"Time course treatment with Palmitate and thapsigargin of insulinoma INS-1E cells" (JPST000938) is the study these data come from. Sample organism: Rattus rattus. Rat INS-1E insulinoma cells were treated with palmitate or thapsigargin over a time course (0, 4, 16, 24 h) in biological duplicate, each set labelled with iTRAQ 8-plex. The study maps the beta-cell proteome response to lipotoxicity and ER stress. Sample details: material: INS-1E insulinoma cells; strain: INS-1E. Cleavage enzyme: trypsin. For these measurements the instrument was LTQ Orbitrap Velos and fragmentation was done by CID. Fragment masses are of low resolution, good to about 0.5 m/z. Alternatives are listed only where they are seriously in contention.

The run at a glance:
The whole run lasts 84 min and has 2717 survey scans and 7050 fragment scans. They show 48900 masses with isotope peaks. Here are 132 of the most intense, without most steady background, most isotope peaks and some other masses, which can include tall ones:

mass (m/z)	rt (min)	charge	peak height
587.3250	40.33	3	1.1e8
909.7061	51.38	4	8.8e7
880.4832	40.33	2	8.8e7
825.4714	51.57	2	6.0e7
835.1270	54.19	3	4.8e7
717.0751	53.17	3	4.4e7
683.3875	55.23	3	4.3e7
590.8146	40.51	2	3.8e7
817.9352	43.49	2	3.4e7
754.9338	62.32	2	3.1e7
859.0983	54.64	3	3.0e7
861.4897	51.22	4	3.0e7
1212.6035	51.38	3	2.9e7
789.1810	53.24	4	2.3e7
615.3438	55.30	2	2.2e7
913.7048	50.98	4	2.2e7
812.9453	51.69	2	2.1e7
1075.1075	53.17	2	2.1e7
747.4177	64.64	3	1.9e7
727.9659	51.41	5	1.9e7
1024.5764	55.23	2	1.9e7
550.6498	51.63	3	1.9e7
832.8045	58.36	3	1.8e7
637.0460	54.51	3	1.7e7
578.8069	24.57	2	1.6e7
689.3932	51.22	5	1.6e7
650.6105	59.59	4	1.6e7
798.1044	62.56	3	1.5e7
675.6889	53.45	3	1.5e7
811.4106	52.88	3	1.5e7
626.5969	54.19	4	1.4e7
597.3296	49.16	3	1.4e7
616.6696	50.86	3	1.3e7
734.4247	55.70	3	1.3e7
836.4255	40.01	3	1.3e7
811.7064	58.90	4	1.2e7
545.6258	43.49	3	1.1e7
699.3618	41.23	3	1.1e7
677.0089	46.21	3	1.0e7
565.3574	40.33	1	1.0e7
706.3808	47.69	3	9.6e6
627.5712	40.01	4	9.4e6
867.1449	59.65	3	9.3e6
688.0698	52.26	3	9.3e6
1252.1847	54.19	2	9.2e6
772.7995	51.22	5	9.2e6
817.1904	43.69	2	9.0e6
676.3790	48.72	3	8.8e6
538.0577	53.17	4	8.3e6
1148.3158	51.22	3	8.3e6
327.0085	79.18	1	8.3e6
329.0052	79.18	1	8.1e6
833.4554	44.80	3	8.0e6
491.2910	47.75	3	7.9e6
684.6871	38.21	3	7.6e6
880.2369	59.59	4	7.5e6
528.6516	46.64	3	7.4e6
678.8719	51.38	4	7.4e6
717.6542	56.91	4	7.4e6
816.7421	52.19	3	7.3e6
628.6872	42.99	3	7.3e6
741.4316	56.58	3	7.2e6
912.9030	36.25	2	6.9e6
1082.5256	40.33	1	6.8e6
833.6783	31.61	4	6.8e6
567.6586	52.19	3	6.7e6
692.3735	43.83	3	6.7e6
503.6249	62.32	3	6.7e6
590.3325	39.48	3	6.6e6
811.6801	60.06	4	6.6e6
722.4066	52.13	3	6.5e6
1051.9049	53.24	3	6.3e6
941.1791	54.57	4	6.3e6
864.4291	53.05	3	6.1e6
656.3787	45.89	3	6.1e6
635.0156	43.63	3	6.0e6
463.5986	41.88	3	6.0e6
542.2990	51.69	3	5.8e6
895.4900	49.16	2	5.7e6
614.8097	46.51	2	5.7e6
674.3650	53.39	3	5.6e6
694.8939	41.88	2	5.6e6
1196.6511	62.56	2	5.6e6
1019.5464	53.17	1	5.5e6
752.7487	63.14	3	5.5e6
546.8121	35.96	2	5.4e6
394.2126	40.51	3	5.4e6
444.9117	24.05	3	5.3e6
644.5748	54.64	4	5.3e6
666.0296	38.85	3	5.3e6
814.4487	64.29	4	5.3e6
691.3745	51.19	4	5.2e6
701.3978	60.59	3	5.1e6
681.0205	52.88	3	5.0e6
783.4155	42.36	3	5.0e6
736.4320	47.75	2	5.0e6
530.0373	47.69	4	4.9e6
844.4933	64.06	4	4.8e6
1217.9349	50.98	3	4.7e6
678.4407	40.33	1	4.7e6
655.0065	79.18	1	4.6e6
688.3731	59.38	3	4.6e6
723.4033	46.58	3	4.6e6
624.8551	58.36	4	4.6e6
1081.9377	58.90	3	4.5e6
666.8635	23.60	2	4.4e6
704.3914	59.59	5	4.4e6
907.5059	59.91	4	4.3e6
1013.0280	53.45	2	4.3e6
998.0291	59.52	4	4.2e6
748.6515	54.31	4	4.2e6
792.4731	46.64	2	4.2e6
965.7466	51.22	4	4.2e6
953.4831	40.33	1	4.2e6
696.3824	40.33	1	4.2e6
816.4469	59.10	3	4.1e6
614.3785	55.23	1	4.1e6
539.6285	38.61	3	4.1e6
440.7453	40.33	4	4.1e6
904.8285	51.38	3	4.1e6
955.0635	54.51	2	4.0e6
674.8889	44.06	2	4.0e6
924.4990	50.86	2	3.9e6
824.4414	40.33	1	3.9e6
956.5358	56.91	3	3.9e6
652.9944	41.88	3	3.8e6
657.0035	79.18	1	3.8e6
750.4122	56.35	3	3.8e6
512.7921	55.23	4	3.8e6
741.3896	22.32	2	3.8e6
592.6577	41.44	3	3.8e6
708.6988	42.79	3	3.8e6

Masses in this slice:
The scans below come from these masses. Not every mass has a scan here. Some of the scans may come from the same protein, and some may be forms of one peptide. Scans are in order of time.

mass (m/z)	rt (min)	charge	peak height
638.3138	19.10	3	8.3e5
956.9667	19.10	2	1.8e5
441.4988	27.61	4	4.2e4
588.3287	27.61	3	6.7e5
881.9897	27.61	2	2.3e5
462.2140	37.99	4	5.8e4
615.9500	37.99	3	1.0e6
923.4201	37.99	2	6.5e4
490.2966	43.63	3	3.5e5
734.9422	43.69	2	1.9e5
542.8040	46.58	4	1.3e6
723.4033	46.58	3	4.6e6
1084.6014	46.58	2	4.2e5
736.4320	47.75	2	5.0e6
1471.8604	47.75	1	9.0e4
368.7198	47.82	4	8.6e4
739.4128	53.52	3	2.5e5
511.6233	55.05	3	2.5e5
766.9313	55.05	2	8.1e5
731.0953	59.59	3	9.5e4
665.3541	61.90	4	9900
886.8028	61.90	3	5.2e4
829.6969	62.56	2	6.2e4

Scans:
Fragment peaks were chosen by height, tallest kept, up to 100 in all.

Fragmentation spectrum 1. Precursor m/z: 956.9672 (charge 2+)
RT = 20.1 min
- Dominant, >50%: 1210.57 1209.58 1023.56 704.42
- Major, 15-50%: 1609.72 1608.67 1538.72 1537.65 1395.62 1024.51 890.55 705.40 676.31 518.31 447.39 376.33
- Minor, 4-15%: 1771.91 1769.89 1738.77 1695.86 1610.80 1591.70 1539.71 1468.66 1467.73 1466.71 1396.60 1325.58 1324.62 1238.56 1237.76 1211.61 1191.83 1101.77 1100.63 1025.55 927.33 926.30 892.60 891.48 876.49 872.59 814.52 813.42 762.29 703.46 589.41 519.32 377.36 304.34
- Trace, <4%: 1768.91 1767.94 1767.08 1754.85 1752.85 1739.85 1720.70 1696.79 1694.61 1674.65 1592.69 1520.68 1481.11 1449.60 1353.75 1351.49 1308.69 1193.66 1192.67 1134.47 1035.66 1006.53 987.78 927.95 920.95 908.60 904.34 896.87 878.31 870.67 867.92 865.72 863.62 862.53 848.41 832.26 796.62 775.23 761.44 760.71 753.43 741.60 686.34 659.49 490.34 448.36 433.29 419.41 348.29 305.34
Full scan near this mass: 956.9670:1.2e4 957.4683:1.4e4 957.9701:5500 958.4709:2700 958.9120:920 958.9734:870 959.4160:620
Ranking:
* (itraq8)-AAAADGEPLHNEEER, secure, 99%
From: DDRGK domain-containing protein 1 (Ddrgk1, D3ZAS9, Rattus norvegicus)
Annotation: y2 = 304.34; y3 = 433.29; y5 = 676.31; y6 = 813.42; y8 = 1023.56; y10 = 1209.58; y11 = 1324.62; y12 = 1395.62; y13 = 1466.71; y14 = 1537.65; b1 = 376.33; b2 = 447.39; b3 = 518.31; b4 = 589.41; b5 = 704.42; b6 = 761.44; b7 = 890.55; b9 = 1100.63; b10 = 1237.76; b13 = 1609.72; b14 = 1738.77; y8-NH3 = 1006.53; y9-H2O = 1134.47; y13-NH3 = 1449.60; y14-NH3 = 1520.68; b5-H2O = 686.34; a1 = 348.29; a2 = 419.41; a3 = 490.34; a7 = 862.53; b1 M+1 = 377.36; b2 M+1 = 448.36; b3 M+1 = 519.32; b5 M+1 = 705.40; y6 M+1 = 814.52; b7 M+1 = 891.48; y8 M+1 = 1024.51; b9 M+1 = 1101.77; y10 M+1 = 1210.57; y11 M+1 = 1325.58; y12 M+1 = 1396.60; y13 M+1 = 1467.73; y14 M+1 = 1538.72; b13 M+1 = 1610.80; b14 M+1 = 1739.85

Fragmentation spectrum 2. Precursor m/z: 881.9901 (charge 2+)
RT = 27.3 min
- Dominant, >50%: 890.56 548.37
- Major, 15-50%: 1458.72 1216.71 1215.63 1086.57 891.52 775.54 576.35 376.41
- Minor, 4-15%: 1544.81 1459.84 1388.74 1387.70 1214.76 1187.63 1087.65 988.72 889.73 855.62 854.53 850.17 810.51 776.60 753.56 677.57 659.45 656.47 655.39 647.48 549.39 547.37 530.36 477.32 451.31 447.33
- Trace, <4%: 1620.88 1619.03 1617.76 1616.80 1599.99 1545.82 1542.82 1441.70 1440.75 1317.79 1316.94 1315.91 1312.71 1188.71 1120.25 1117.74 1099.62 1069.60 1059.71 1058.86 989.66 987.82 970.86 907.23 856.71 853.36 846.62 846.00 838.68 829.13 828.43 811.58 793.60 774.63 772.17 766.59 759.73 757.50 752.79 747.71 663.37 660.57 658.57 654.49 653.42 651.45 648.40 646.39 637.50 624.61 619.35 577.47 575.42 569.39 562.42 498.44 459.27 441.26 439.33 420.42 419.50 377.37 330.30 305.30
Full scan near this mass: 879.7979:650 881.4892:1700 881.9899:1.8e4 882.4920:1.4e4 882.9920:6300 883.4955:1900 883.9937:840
Ranking:
* (itraq8)-AAEAQDPVEPK(itraq8), secure, 99%
From: G/T mismatch-specific thymine DNA glycosylase (Tdg, A0A096MK32, Rattus norvegicus)
Annotation: y1 = 451.31; y3 = 677.57; y6 = 988.72; y8 = 1187.63; y10 = 1387.70; b1 = 376.41; b2 = 447.33; b3 = 576.35; b4 = 647.48; b5 = 775.54; b6 = 890.56; b8 = 1086.57; b9 = 1215.63; b10 = 1312.71; y2-H2O = 530.36; y5-H2O = 855.62; y7-NH3 = 1099.62; b5-H2O = 757.50; y2 or a3 = 548.37; b1 M+1 = 377.37; b3 M+1 = 577.47; b4 M+1 = 648.40; y5-H2O M+1 = 856.71; b6 M+1 = 891.52; y6 M+1 = 989.66; b8 M+1 = 1087.65; y8 M+1 = 1188.71; b9 M+1 = 1216.71; y10 M+1 = 1388.74

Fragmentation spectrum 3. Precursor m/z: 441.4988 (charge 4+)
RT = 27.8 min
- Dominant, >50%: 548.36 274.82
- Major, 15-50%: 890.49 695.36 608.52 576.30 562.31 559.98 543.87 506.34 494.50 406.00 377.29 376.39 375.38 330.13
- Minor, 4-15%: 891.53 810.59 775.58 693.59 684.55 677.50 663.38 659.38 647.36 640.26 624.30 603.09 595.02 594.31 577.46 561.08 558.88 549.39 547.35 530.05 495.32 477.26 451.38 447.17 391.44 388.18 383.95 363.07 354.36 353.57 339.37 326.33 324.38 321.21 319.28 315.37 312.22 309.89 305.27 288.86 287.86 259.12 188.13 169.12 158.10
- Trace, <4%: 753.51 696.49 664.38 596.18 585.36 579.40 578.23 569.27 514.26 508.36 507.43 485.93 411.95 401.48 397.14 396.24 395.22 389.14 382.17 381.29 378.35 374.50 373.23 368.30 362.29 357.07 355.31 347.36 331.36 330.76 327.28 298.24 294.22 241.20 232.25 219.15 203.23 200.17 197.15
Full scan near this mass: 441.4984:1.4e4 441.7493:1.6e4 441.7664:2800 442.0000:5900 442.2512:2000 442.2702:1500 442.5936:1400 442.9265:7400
Same neutral mass as scan 2, at another charge. Recurring here: that scan's b3, b4, b6, y1 and y3.
Ranking:
* (itraq8)-AAEAQDPVEPK(itraq8), secure, 99%
From: G/T mismatch-specific thymine DNA glycosylase (Tdg, A0A096MK32, Rattus norvegicus)
Annotation: y1 = 451.38; y2 = 548.36; y2(2+) = 274.82; y3 = 677.50; y3(2+) = 339.37; y7(2+) = 558.88; b3 = 576.30; b4 = 647.36; b4(2+) = 324.38; b6 = 890.49; b7(2+) = 494.50; b8(2+) = 543.87; b9(2+) = 608.52; y2 M+1 = 549.39; b3 M+1 = 577.46; b6 M+1 = 891.53

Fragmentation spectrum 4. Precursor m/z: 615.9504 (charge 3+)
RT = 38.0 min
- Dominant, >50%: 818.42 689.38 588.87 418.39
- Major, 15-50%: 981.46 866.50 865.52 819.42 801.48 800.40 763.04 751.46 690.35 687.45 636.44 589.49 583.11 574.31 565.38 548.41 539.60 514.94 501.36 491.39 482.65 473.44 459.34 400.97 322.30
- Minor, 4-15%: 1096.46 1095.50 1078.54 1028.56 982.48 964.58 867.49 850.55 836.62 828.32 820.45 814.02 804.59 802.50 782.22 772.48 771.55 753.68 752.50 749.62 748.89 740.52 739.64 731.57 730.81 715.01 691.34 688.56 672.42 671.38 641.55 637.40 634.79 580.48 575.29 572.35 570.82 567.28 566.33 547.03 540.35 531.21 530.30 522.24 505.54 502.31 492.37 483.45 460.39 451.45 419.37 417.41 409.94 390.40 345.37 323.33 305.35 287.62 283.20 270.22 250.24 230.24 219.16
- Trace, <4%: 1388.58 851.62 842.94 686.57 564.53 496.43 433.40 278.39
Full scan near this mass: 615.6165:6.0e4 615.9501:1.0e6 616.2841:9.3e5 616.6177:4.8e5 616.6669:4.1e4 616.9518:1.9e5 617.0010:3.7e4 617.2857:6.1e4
Ranking:
* (itraq8)-LM(ox)ADNYEDDHFR, secure, 99%
From: ELKS/Rab6-interacting/CAST family member 1 (Erc1, Q811U3, Rattus norvegicus)
Annotation: y2 = 322.30; y3 = 459.34; y3(2+) = 230.24; y4 = 574.31; y5 = 689.38; y5(2+) = 345.37; y6 = 818.42; y6(2+) = 409.94; y7 = 981.46; y7(2+) = 491.39; y8 = 1095.50; y8(2+) = 548.41; y10(2+) = 641.55; y11(2+) = 715.01; b1 = 418.39; b2 = 565.38; b2(2+) = 283.20; b3 = 636.44; b4 = 751.46; b5 = 865.52; b6 = 1028.56; b6(2+) = 514.94; b10(2+) = 763.04; b11(2+) = 836.62; y5-H2O = 671.38; y6-H2O = 800.40; y6-H2O(2+) = 400.97; y8-NH3 = 1078.54; a1 = 390.40; b1 M+1 = 419.37; y3 M+1 = 460.39; b2 M+1 = 566.33; y4 M+1 = 575.29; b3 M+1 = 637.40; y5 M+1 = 690.35; b4 M+1 = 752.50; y6 M+1 = 819.42; b5 M+1 = 866.50; y7 M+1 = 982.48; y8 M+1 = 1096.46

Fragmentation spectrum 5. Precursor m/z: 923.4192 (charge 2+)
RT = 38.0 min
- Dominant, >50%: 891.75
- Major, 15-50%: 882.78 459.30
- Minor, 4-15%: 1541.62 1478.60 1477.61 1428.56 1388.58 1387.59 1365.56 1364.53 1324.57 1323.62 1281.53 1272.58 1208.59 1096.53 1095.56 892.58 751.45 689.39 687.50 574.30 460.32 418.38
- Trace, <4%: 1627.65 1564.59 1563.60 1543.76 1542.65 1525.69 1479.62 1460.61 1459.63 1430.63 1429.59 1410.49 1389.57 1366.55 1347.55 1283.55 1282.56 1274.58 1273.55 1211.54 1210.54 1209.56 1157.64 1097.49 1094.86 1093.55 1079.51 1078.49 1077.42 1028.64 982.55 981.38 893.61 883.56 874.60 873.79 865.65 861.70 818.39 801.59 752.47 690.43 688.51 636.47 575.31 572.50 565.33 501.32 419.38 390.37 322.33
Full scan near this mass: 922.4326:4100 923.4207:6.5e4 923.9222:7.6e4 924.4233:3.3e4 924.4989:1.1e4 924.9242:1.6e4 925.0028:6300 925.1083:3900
Same neutral mass as scan 4, in a different charge state and at about the same time. Shared peaks include scan 4's b1, b4, y3, y4, y5, y7 and y8.
Ranking:
* (itraq8)-LM(ox)ADNYEDDHFR, secure, 99%
From: ELKS/Rab6-interacting/CAST family member 1 (Erc1, Q811U3, Rattus norvegicus)
Annotation: y3 = 459.30; y4 = 574.30; y5 = 689.39; y7 = 981.38; y8 = 1095.56; y9 = 1210.54; y10 = 1281.53; y11 = 1428.56; b1 = 418.38; b4 = 751.45; b7 = 1157.64; b8 = 1272.58; b9 = 1387.59; y8-NH3 = 1078.49; b1 M+1 = 419.38; y3 M+1 = 460.32; y4 M+1 = 575.31; y5 M+1 = 690.43; b4 M+1 = 752.47; y7 M+1 = 982.55; y8-NH3 M+1 = 1079.51; y8 M+1 = 1096.53; y9 M+1 = 1211.54; b8 M+1 = 1273.55; y10 M+1 = 1282.56; b9 M+1 = 1388.58; y11 M+1 = 1429.59

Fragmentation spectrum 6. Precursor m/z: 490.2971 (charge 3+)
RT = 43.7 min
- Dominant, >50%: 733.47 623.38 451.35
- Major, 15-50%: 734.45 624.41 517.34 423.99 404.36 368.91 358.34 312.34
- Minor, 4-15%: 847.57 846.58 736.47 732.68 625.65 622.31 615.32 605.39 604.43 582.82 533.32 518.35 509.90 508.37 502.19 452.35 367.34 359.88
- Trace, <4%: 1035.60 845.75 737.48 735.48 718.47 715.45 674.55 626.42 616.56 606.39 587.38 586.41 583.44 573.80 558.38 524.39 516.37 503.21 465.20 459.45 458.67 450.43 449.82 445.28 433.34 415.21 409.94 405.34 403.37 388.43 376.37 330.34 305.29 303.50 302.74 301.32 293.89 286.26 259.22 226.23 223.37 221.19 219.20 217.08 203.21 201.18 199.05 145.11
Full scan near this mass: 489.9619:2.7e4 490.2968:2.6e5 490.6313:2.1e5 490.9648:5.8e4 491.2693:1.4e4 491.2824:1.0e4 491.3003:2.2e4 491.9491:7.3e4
Ranking:
* (itraq8)-VISELN(deam)GK(itraq8), secure, 99%
From: Large ribosomal subunit protein P2 (Rplp2, P02401, Rattus norvegicus)
Annotation: y1 = 451.35; y2 = 508.37; y3 = 623.38; y3(2+) = 312.34; y4 = 736.47; y4(2+) = 368.91; y7(2+) = 533.32; b1 = 404.36; b2 = 517.34; b3 = 604.43; b4 = 733.47; b4(2+) = 367.34; b5 = 846.58; b5(2+) = 423.99; b7(2+) = 509.90; y3-H2O = 605.39; b3-H2O = 586.41; b4-H2O = 715.45; b4-H2O(2+) = 358.34; b1 M+1 = 405.34; y1 M+1 = 452.35; b2 M+1 = 518.35; b3-H2O M+1 = 587.38; y3 M+1 = 624.41; b4 M+1 = 734.45; y4 M+1 = 737.48; b5 M+1 = 847.57

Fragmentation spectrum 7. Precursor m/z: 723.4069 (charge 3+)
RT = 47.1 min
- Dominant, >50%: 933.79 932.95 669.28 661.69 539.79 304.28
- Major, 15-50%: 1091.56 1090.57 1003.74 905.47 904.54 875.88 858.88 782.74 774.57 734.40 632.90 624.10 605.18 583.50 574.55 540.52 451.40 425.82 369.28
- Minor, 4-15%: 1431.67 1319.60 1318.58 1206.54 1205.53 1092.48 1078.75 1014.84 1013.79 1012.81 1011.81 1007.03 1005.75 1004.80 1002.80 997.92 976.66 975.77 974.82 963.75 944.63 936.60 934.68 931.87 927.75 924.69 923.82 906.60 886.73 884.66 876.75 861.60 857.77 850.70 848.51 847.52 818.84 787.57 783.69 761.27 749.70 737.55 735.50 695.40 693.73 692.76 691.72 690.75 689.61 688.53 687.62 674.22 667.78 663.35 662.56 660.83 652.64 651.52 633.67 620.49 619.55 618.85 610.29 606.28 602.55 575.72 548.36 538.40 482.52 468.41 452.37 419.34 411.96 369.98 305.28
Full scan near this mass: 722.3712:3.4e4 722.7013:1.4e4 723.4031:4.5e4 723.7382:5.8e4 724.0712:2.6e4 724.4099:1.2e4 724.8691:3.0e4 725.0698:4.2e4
Ranking:
* (itraq8)-K(itraq8)ILDSVGIEADDER, secure, 99%
From: Large ribosomal subunit protein P2 (Rplp2, P02401, Rattus norvegicus)
Annotation: y2 = 304.28; y3 = 419.34; y6 = 734.40; y7 = 847.52; y8 = 904.54; y10 = 1090.57; y11 = 1205.53; y12 = 1318.58; y13 = 1431.67; b1 = 737.55; b1(2+) = 369.28; b2 = 850.70; b2(2+) = 425.82; b3 = 963.75; b3(2+) = 482.52; b4 = 1078.75; b4(2+) = 539.79; b5(2+) = 583.50; b7(2+) = 661.69; b9(2+) = 782.74; b11(2+) = 875.88; b12(2+) = 932.95; b7-H2O(2+) = 652.64; y6 M+1 = 735.50; y7 M+1 = 848.51; y8 M+1 = 905.47; y10 M+1 = 1091.56; y11 M+1 = 1206.54; y12 M+1 = 1319.60

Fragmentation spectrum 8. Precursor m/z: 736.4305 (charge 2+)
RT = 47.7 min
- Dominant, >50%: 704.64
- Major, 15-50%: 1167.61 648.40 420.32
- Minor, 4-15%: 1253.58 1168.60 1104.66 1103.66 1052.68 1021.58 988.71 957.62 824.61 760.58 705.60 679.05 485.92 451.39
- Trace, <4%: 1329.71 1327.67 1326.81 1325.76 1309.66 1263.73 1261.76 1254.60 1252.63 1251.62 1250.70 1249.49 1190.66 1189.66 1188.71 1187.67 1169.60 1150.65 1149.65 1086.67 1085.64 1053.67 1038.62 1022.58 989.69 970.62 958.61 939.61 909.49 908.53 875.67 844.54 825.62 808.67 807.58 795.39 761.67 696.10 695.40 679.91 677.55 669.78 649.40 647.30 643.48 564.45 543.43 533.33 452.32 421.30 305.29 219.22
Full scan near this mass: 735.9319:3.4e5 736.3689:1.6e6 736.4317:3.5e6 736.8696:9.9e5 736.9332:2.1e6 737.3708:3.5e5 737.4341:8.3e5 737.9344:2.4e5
Ranking:
* (itraq8)-DLDM(ox)LIK(itraq8), probable, 90%
From: Nucleobindin-2 (Nucb2, Q9JI85, Rattus norvegicus)
Annotation: y1 = 451.39; y2 = 564.45; y3 = 677.55; y4 = 824.61; y6 = 1052.68; b1 = 420.32; b2 = 533.33; b3 = 648.40; b5 = 908.53; b6 = 1021.58; y4-NH3 = 807.58; b1 M+1 = 421.30; y1 M+1 = 452.32; b3 M+1 = 649.40; y4-NH3 M+1 = 808.67; y4 M+1 = 825.62; b5 M+1 = 909.49; b6 M+1 = 1022.58; y6 M+1 = 1053.67

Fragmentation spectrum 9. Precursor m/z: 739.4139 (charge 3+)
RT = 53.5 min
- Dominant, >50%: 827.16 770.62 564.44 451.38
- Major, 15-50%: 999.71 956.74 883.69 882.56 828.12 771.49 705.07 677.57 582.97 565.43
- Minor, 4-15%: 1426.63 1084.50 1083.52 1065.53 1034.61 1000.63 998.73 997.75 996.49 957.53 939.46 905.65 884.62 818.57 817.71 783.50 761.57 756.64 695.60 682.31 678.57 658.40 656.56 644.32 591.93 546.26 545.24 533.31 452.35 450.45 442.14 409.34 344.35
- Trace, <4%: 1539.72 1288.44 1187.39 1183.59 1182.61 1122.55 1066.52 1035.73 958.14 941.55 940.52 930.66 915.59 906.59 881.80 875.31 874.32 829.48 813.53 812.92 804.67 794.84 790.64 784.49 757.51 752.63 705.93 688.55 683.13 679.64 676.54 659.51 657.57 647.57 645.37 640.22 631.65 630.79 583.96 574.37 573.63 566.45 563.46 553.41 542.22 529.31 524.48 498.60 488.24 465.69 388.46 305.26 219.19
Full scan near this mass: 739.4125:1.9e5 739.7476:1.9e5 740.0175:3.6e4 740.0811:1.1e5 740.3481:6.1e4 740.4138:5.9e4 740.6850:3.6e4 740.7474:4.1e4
Ranking:
* (itraq8)-TM(ox)TEVGGSVEDLILK(itraq8), secure, 99%
From: Cathepsin D (Ctsd, P24268, Rattus norvegicus)
Annotation: y1 = 451.38; y2 = 564.44; y3 = 677.57; y4 = 790.64; y5 = 905.65; b2 = 553.41; b4 = 783.50; b5 = 882.56; b6 = 939.46; b7 = 996.49; b8 = 1083.52; b9 = 1182.61; b9(2+) = 591.93; b10(2+) = 656.56; b12(2+) = 770.62; b13(2+) = 827.16; b14(2+) = 883.69; b8-H2O(2+) = 533.31; b9-H2O(2+) = 582.97; b11-H2O(2+) = 705.07; b12-H2O(2+) = 761.57; y1 M+1 = 452.35; y2 M+1 = 565.43; y3 M+1 = 678.57; b4 M+1 = 784.49; y5 M+1 = 906.59; b6 M+1 = 940.52; b8 M+1 = 1084.50; b9 M+1 = 1183.59

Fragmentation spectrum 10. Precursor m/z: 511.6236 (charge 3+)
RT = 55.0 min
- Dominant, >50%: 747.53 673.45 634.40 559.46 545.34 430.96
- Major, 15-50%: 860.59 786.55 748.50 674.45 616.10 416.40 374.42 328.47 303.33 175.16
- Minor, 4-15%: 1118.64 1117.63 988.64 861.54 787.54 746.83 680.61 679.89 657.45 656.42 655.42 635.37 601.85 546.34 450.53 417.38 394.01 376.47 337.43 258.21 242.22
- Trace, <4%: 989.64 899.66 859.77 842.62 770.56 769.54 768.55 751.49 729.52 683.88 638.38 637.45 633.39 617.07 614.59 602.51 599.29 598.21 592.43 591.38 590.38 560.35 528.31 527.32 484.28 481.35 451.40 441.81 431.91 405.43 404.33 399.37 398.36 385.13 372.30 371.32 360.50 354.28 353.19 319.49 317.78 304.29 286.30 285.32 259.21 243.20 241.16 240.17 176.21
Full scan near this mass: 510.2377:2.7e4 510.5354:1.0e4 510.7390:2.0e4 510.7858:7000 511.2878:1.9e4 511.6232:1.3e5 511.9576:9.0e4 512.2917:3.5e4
Ranking:
* (itraq8)-AEELIQEIQR, secure, 99%
From: Rab GTPase-binding effector protein 2 (Rabep2, Q62835, Rattus norvegicus)
Annotation: y1 = 175.16; y2 = 303.33; y3 = 416.40; y4 = 545.34; y5 = 673.45; y5(2+) = 337.43; y6 = 786.55; y6(2+) = 394.01; y7 = 899.66; y7(2+) = 450.53; b1 = 376.47; b3 = 634.40; b4 = 747.53; b4(2+) = 374.42; b5 = 860.59; b5(2+) = 430.96; b6 = 988.64; b7 = 1117.63; b7(2+) = 559.46; b8(2+) = 616.10; b9(2+) = 679.89; y2-NH3 = 286.30; y3-NH3 = 399.37; y4-H2O = 527.32; y4-NH3 = 528.31; y5-H2O = 655.42; y5-NH3 = 656.42; y5-H2O(2+) = 328.47; y6-NH3 = 769.54; b4-H2O = 729.52; y3 M+1 = 417.38; y4 M+1 = 546.34; b3 M+1 = 635.37; y5-NH3 M+1 = 657.45; y5 M+1 = 674.45; b4 M+1 = 748.50; y6-NH3 M+1 = 770.56; y6 M+1 = 787.54; b5 M+1 = 861.54; b6 M+1 = 989.64; b7 M+1 = 1118.64

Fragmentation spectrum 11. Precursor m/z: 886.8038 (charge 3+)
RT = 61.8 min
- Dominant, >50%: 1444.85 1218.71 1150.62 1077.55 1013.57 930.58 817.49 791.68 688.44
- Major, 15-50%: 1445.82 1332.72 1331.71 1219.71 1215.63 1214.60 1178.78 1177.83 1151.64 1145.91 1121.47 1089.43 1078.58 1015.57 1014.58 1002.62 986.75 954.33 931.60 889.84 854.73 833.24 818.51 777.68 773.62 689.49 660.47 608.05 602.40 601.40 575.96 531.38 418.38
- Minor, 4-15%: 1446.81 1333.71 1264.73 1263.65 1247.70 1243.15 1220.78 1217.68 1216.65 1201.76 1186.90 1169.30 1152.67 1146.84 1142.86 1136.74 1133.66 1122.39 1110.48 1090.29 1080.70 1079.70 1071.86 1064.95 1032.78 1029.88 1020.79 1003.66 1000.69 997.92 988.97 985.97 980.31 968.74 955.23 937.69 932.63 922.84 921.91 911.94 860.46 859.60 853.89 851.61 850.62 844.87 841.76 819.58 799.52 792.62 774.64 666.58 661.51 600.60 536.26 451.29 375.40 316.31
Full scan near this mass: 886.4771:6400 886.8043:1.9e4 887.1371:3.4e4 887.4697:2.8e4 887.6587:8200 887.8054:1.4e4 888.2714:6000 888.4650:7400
Ranking:
* (itraq8)-LLEIDNSELLHM(ox)LESPESLR, secure, 99%
From: Polyadenylate-binding protein 1 (Pabpc1, Q9EPH8, Rattus norvegicus)
Annotation: y3 = 375.40; y5 = 601.40; y6 = 688.44; y7 = 817.49; y8 = 930.58; y9 = 1077.55; y10 = 1214.60; y10(2+) = 608.05; b1 = 418.38; b2 = 531.38; b3 = 660.47; b4 = 773.62; b6 = 1002.62; b8 = 1218.71; b9 = 1331.71; b9(2+) = 666.58; b10 = 1444.85; b11(2+) = 791.68; b15(2+) = 1029.88; b17(2+) = 1142.86; b17-H2O(2+) = 1133.66; y5 M+1 = 602.40; b3 M+1 = 661.51; y6 M+1 = 689.49; b4 M+1 = 774.64; y7 M+1 = 818.51; y8 M+1 = 931.60; b6 M+1 = 1003.66; y9 M+1 = 1078.58; y10 M+1 = 1215.63; b8 M+1 = 1219.71; b9 M+1 = 1332.72; b10 M+1 = 1445.82

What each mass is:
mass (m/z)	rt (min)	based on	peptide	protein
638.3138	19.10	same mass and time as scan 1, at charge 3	(itraq8)-AAAADGEPLHNEEER	Ddrgk1
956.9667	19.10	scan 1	(itraq8)-AAAADGEPLHNEEER	Ddrgk1
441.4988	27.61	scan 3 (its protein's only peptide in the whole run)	(itraq8)-AAEAQDPVEPK(itraq8)	Tdg (rests on one peptide)
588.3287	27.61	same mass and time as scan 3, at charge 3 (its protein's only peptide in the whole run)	(itraq8)-AAEAQDPVEPK(itraq8)	Tdg (rests on one peptide)
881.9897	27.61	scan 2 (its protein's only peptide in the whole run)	(itraq8)-AAEAQDPVEPK(itraq8)	Tdg (rests on one peptide)
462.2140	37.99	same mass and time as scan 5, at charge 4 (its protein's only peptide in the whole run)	(itraq8)-LM(ox)ADNYEDDHFR	Erc1 (rests on one peptide)
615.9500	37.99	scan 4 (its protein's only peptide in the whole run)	(itraq8)-LM(ox)ADNYEDDHFR	Erc1 (rests on one peptide)
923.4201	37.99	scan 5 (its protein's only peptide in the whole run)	(itraq8)-LM(ox)ADNYEDDHFR	Erc1 (rests on one peptide)
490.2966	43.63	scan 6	(itraq8)-VISELN(deam)GK(itraq8)	Rplp2
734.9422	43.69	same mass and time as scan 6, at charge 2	(itraq8)-VISELN(deam)GK(itraq8)	Rplp2
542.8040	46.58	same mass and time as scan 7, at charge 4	(itraq8)-K(itraq8)ILDSVGIEADDER	Rplp2
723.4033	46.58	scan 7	(itraq8)-K(itraq8)ILDSVGIEADDER	Rplp2
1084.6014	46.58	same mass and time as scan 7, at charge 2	(itraq8)-K(itraq8)ILDSVGIEADDER	Rplp2
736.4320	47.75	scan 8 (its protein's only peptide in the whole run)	(itraq8)-DLDM(ox)LIK(itraq8)	Nucb2 (rests on one peptide)
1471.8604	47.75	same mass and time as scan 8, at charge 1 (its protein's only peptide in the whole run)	(itraq8)-DLDM(ox)LIK(itraq8)	Nucb2 (rests on one peptide)
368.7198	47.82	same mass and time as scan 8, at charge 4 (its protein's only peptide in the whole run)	(itraq8)-DLDM(ox)LIK(itraq8)	Nucb2 (rests on one peptide)
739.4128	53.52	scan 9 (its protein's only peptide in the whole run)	(itraq8)-TM(ox)TEVGGSVEDLILK(itraq8)	Ctsd (rests on one peptide)
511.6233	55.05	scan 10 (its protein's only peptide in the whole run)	(itraq8)-AEELIQEIQR	Rabep2 (rests on one peptide)
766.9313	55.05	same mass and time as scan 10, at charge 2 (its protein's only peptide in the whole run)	(itraq8)-AEELIQEIQR	Rabep2 (rests on one peptide)
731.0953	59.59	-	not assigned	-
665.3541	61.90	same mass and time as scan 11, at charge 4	(itraq8)-LLEIDNSELLHM(ox)LESPESLR	Pabpc1
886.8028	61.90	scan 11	(itraq8)-LLEIDNSELLHM(ox)LESPESLR	Pabpc1
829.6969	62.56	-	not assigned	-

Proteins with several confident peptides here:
- Scans 6 and 7: 2 peptides of Large ribosomal subunit protein P2 (Rplp2, P02401, Rattus norvegicus). These scans cover residues 25-38 and 42-49 of its 115 residues.